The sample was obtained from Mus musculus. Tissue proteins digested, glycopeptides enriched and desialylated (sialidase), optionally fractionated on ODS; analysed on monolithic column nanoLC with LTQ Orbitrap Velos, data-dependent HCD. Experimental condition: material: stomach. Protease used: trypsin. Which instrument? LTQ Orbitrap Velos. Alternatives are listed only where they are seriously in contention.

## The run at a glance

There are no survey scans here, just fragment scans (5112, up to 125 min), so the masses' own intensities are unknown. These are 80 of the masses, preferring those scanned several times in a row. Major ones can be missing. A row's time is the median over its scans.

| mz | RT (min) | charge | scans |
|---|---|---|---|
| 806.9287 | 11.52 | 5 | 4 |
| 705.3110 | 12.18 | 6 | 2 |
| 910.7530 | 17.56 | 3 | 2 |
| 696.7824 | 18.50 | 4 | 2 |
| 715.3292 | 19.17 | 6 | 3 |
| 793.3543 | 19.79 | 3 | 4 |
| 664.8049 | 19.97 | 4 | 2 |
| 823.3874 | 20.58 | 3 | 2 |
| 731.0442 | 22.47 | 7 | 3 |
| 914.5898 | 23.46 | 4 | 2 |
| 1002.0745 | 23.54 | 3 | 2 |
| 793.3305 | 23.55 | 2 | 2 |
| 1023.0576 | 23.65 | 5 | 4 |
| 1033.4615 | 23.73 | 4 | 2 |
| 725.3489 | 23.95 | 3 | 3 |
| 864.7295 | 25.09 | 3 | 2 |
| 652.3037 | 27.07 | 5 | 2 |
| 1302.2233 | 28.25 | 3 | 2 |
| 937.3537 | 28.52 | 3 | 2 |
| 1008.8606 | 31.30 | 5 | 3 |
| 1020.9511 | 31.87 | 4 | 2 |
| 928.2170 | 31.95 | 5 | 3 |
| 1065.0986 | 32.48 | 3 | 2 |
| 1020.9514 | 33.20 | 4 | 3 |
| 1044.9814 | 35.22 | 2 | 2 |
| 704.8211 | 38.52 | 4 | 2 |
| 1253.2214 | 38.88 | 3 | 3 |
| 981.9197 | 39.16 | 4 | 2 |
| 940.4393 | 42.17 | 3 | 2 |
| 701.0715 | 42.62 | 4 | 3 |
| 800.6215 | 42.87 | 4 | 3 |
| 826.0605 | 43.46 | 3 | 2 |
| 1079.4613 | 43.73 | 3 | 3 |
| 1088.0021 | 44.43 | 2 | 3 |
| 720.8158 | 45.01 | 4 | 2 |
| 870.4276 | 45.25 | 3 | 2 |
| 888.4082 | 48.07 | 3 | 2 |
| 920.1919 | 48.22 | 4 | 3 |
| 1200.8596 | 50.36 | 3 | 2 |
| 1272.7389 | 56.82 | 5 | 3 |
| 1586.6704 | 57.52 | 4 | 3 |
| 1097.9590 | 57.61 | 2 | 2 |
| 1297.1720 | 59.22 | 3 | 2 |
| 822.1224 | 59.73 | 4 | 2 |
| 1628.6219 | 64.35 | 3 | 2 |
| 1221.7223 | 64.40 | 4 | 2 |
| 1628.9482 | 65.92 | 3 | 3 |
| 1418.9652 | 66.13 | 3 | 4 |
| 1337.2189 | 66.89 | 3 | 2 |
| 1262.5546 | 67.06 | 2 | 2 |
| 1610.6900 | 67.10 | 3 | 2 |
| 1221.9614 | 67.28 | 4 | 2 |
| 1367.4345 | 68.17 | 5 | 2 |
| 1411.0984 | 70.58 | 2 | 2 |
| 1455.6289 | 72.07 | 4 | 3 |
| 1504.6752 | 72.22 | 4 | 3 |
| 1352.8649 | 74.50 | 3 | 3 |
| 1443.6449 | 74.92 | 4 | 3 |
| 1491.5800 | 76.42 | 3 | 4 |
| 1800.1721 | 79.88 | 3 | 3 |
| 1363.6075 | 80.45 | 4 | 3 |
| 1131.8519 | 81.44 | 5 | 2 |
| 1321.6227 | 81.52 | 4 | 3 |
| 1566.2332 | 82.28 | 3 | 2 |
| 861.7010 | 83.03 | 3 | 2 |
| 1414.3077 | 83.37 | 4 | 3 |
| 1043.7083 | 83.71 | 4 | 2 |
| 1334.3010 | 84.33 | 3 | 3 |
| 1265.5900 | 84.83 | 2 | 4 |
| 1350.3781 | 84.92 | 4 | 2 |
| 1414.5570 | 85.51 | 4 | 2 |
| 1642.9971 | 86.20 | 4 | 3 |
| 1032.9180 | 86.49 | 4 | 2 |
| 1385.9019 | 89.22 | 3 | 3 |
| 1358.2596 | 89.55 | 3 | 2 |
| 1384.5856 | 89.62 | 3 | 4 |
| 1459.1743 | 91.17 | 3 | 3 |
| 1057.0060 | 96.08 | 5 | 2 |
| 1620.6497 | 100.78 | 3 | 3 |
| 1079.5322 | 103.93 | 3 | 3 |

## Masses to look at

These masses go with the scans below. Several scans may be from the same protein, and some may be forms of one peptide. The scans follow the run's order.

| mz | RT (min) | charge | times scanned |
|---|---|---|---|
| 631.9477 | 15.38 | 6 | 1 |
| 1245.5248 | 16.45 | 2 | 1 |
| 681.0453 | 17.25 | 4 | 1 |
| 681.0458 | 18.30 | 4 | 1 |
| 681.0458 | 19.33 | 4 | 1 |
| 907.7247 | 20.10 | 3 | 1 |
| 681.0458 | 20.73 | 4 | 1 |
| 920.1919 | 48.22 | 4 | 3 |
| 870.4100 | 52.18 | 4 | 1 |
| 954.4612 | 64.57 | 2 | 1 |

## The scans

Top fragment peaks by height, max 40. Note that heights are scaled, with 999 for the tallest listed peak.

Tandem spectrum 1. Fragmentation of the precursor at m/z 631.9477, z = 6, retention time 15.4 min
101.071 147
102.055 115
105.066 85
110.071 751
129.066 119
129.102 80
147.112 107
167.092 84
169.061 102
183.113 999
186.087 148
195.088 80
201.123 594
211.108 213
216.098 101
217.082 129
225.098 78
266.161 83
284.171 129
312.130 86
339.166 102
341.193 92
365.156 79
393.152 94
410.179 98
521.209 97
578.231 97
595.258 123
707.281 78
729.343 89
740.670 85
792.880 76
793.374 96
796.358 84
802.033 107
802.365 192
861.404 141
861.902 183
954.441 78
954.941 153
Candidate sequences:
#1 EVQGSHQGQTDSQGQSSHWHQTDRQGQSSQQ(deam)GHK, probability 20%
#2 EVQGSHQGQTDSQGQSSHWHQTDRQ(deam)GQSSQQGHK, probability 20%
#3 EVQGSHQGQTDSQGQSSHWHQTDRQGQSSQ(deam)QGHK, probability 20%
#4 EVQGSHQGQTDSQGQSSHWHQTDRQGQ(deam)SSQQGHK, probability 15%
#5 something else, probability 25%
Ions assigned (best match):
101.071  Imm-Q
102.055  a1
110.071  Imm-H
129.102  y1-H2O
147.112  y1
167.092  internal-GH-CO
186.087  internal-QG
195.088  internal-GH
201.123  a2
211.108  b2-H2O
216.098  internal-SQ
217.082  internal-TD
225.098  internal-SH
266.161  y2-H2O
284.171  y2
312.130  internal-SSH
339.166  b3-H2O
341.193  y3
410.179  internal-QGSH
729.343  y13++
740.670  y19+++
793.374  y14++
802.365  y21+++
861.902  y15++
954.941  y16++

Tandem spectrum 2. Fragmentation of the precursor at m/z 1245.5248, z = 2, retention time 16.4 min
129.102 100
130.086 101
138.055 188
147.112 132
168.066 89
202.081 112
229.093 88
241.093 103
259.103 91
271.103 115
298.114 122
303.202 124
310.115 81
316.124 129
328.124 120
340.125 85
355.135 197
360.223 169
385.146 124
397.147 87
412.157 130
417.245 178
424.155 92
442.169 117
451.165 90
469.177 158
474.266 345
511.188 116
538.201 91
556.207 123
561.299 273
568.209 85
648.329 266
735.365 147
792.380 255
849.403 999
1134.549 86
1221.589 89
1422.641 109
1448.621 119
Candidate sequences:
#1 GGSGGGGGSSGGSYGGSSGGGRGGSSSGGGGVK with an M+1 precursor, probability 90%
Ions assigned:
129.102  y1-H2O
130.086  y1-NH3
147.112  y1
202.081  b3
229.093  internal-GGGG
241.093  b4-H2O
259.103  b4
298.114  b5-H2O
303.202  y3
316.124  b5
355.135  b6-H2O
360.223  y4
412.157  b7-H2O
417.245  y5
469.177  b8-H2O
474.266  y6
556.207  b9-H2O
561.299  y7
648.329  y8
735.365  y9
792.380  y10
849.403  y11

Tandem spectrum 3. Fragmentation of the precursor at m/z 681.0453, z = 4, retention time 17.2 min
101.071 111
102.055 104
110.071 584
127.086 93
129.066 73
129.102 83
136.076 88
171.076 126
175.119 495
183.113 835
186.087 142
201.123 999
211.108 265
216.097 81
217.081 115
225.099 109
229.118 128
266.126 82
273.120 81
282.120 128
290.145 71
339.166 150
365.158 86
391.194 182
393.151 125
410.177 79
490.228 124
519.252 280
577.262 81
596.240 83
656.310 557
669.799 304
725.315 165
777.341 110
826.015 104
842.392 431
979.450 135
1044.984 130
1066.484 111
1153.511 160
Candidate sequences:
#1 EVQGSHQ(deam)GQTDSQGQSSHWHQTDR, probability 40%
#2 EVQGSHQGQ(deam)TDSQGQSSHWHQTDR, probability 35%
#3 EVQ(deam)GSHQGQTDSQGQSSHWHQTDR, probability 5%
#4 EVQGSHQGQTDSQ(deam)GQSSHWHQTDR, probability 5%
Ions assigned (best match):
101.071  Imm-Q
102.055  a1
110.071  Imm-H
175.119  y1
186.087  internal-QG
201.123  a2
211.108  b2-H2O
216.097  internal-SQ
217.081  internal-TD
225.099  internal-SH
229.118  b2
266.126  internal-HQ
273.120  y2-NH3
282.120  internal-GSH
290.145  y2
339.166  b3-H2O
391.194  y3
410.177  internal-QGSH
490.228  y7++
519.252  y4
577.262  y9++
656.310  y5
669.799  y11++
725.315  y12-NH3++
777.341  y13++
842.392  y6
979.450  y7
1066.484  y8
1153.511  y9

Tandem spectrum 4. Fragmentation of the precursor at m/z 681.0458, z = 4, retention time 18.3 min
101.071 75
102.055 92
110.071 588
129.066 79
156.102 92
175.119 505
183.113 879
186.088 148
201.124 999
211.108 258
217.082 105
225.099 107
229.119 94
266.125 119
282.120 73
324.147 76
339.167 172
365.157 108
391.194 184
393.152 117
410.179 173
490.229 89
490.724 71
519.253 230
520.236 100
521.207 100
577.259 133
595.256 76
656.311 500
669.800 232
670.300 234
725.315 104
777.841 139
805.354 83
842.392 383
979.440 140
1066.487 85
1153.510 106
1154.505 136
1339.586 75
Candidate sequences:
#1 EVQGSHQGQTDSQGQ(deam)SSHWHQTDR, probability 55%
#2 EVQGSHQGQTDSQ(deam)GQSSHWHQTDR, probability 40%
Ions assigned (best match):
101.071  Imm-Q
102.055  a1
110.071  Imm-H
175.119  y1
186.088  internal-QG
201.124  a2
211.108  b2-H2O
217.082  internal-TD
225.099  internal-SH
229.119  b2
266.125  internal-HQ
282.120  internal-GSH
324.147  internal-HW
339.167  b3-H2O
391.194  y3
410.179  internal-QGSH
490.229  y7++
519.253  y4
577.259  y9++
656.311  y5
670.300  y11++
725.315  y12-H2O++
777.841  y13++
805.354  b8-H2O
842.392  y6
979.440  y7
1066.487  y8
1153.510  y9
1154.505  y20++
1339.586  y11

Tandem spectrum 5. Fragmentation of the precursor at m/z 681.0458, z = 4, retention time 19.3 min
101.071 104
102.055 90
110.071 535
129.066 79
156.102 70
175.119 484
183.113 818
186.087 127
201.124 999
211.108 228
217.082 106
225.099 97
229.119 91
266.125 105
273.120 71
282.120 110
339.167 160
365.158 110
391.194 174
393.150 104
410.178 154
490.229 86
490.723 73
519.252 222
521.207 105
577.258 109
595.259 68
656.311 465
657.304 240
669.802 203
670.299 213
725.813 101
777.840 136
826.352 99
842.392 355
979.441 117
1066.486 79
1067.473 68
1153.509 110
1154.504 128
Candidate sequences:
#1 EVQGSHQGQTDSQ(deam)GQSSHWHQTDR, probability 65%
#2 EVQGSHQGQTDSQGQ(deam)SSHWHQTDR, probability 25%
Ions assigned (best match):
101.071  Imm-Q
102.055  a1
110.071  Imm-H
175.119  y1
186.087  internal-QG
201.124  a2
211.108  b2-H2O
217.082  internal-TD
225.099  internal-SH
229.119  b2
266.125  internal-HQ
273.120  y2-NH3
282.120  internal-GSH
339.167  b3-H2O
391.194  y3
410.178  internal-QGSH
490.229  y7++
519.252  y4
577.258  y9++
656.311  y5
669.802  y11++
670.299  y11++ isotope
725.813  y12-NH3++
777.840  y13++
826.352  y14-H2O++
842.392  y6
979.441  y7
1066.486  y8
1153.509  y9
1154.504  y20++

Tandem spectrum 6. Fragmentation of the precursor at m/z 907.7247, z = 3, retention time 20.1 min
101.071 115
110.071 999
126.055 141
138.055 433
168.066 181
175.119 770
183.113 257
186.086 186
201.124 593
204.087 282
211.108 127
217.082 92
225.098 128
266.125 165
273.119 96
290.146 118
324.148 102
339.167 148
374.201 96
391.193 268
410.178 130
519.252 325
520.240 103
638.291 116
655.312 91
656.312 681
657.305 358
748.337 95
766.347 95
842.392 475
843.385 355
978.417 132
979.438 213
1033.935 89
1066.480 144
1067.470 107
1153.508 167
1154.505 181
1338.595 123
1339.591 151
Candidate sequences:
#1 EVQGSHQGQTDSQ(deam)GQSSHWHQTDR, probability 45%
#2 EVQGSHQGQ(deam)TDSQGQSSHWHQTDR, probability 35%
#3 EVQGSHQGQTDSQGQ(deam)SSHWHQTDR, probability 15%
Ions assigned (best match):
101.071  Imm-Q
110.071  Imm-H
175.119  y1
186.086  internal-QG
201.124  a2
211.108  b2-H2O
217.082  internal-TD
225.098  internal-SH
266.125  internal-HQ
273.119  y2-NH3
290.146  y2
324.148  internal-HW
339.167  b3-H2O
391.193  y3
410.178  internal-QGSH
519.252  y4
638.291  b6
656.312  y5
748.337  b7-H2O
766.347  b7
842.392  y6
978.417  y17++
1033.935  y18-NH3++
1066.480  y8
1153.508  y9
1154.505  y9 isotope
1338.595  y11
1339.591  y11 isotope

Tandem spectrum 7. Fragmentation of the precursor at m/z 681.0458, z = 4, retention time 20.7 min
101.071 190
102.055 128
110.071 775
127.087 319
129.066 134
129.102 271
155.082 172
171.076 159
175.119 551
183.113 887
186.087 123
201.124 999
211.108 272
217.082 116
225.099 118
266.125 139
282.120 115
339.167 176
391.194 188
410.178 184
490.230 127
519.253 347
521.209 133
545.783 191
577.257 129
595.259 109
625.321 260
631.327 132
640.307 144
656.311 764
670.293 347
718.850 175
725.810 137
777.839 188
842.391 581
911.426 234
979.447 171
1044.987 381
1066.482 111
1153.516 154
Candidate sequences:
#1 EVQGSHQGQTDSQGQ(deam)SSHWHQTDR, probability 85%
#2 something else, probability 15%
Ions assigned:
101.071  Imm-Q
102.055  a1
110.071  Imm-H
175.119  y1
186.087  internal-QG
201.124  a2
211.108  b2-H2O
217.082  internal-TD
225.099  internal-SH
266.125  internal-HQ
282.120  internal-GSH
339.167  b3-H2O
391.194  y3
410.178  internal-QGSH
490.230  y7++
519.253  y4
577.257  y9++
656.311  y5
670.293  y11++
725.810  y12-NH3++
777.839  y13++
842.391  y6
979.447  y7
1066.482  y8
1153.516  y9

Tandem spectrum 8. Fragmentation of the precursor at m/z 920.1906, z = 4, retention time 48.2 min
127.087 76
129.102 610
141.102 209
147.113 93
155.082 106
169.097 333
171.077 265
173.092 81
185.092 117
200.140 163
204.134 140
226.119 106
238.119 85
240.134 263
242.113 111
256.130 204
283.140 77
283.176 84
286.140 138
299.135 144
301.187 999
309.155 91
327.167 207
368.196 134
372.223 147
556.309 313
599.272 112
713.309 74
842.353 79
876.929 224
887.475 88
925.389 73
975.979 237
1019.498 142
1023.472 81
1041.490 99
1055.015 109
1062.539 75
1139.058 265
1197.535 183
Candidate sequences:
#1 AKPAAQSEEETATSPAASPTPQSAERSPSQEPSAPGK, probability 90%
Ions assigned:
127.087  internal-PG-CO
129.102  y1-H2O
141.102  internal-PA-CO
147.113  y1
155.082  internal-PG
169.097  internal-PA
173.092  internal-TA
185.092  internal-SP
200.140  b2
204.134  y2
226.119  internal-PQ
238.119  internal-SPA-H2O
240.134  internal-PAA
256.130  internal-SPA
283.176  y3-H2O
286.140  internal-TSP
301.187  y3
309.155  internal-TPQ-H2O
327.167  internal-TPQ
368.196  internal-PAAQ
372.223  y4
556.309  y6
876.929  y17++
975.979  y19++
1019.498  y20++
1023.472  b10-H2O
1041.490  b10
1055.015  y21++
1139.058  y23++

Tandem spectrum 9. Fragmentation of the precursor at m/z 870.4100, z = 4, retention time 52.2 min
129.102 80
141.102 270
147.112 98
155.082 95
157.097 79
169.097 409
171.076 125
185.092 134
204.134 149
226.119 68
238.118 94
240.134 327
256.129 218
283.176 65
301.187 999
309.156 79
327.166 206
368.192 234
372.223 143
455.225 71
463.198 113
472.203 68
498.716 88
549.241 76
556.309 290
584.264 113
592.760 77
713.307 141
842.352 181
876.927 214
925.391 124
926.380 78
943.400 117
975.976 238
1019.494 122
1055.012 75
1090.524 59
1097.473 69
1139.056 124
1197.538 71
Compared with scan 8, this peptide measures about 199.12 Da lighter. The peaks in common include that scan's y3, y4, y6, y17++, y19++, y20++, y21++ and y23++. Shifted by that mass: that scan's b10 to 842.352 (b8 here).
Candidate sequences:
#1 PAAQSEEETATSPAASPTPQSAERSPSQEPSAPGK, probability 99%
Ions assigned:
129.102  y1-H2O
141.102  a2
147.112  y1
155.082  internal-PG
157.097  internal-SP-CO
169.097  b2
185.092  internal-SP
204.134  y2
226.119  internal-PQ
238.118  internal-SPA-H2O
240.134  b3
256.129  internal-SPA
283.176  y3-H2O
301.187  y3
309.156  internal-TPQ-H2O
327.166  internal-TPQ
368.192  b4
372.223  y4
455.225  b5
556.309  y6
584.264  b6
713.307  b7
842.352  b8
876.927  y17++
925.391  b9-H2O
926.380  b9-NH3
943.400  b9
975.976  y19++
1019.494  y20++
1055.012  y21++
1090.524  y22++
1097.473  b11-H2O
1139.056  y23++

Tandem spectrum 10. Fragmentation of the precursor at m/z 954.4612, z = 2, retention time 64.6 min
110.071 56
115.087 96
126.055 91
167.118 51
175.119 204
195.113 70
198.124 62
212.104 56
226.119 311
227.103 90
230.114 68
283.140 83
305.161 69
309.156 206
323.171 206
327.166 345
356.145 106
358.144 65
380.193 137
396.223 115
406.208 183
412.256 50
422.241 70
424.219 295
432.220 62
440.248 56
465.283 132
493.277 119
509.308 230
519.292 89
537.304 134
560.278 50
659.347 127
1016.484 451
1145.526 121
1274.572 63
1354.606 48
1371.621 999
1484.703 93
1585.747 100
Candidate sequences:
#1 PPQTLPEEPMEVQGAER, probability 99%
Ions assigned:
167.118  a2
175.119  y1
195.113  b2
198.124  internal-PQ-CO
212.104  internal-QT-H2O
226.119  internal-PQ
227.103  internal-PE
230.114  internal-QT
305.161  b3-H2O
309.156  internal-PQT-H2O
323.171  b3
327.166  internal-PQT
356.145  internal-PEE
358.144  internal-EPM
396.223  a4
406.208  b4-H2O
424.219  b4
432.220  y4
440.248  internal-PQTL
509.308  a5
519.292  b5-H2O
537.304  b5
560.278  y5
659.347  y6
1016.484  y9
1145.526  y10
1274.572  y11
1354.606  y12-NH3
1371.621  y12
1484.703  y13
1585.747  y14

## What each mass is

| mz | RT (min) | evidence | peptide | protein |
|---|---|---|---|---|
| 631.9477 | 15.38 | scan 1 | EVQGSHQGQTDSQGQSSHWHQTDRQGQSSQQ(deam)GHK (only a guess) | Rptn, if the peptide is right |
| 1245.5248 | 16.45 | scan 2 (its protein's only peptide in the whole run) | GGSGGGGGSSGGSYGGSSGGGRGGSSSGGGGVK with an M+1 precursor | Krt1 (or a close relative), a contaminant (rests on one peptide) |
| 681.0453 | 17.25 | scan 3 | EVQGSHQ(deam)GQTDSQGQSSHWHQTDR (site uncertain) | Rptn |
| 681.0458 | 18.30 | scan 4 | EVQGSHQGQTDSQGQ(deam)SSHWHQTDR (site uncertain) | Rptn |
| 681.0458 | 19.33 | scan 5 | EVQGSHQGQTDSQ(deam)GQSSHWHQTDR (site uncertain) | Rptn |
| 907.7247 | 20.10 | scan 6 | EVQGSHQGQTDSQ(deam)GQSSHWHQTDR (site uncertain) | Rptn |
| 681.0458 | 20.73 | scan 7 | EVQGSHQGQTDSQGQ(deam)SSHWHQTDR | Rptn |
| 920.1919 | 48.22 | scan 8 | AKPAAQSEEETATSPAASPTPQSAERSPSQEPSAPGK | Eif3b |
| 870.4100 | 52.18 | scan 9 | PAAQSEEETATSPAASPTPQSAERSPSQEPSAPGK | Eif3b |
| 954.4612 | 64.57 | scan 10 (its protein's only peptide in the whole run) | PPQTLPEEPMEVQGAER | Bag6 (rests on one peptide) |

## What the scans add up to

- Scans 8 and 9: 2 peptides of Eukaryotic translation initiation factor 3 subunit B (Eif3b, Q8JZQ9). These scans cover residues 62-98 of its 803 residues.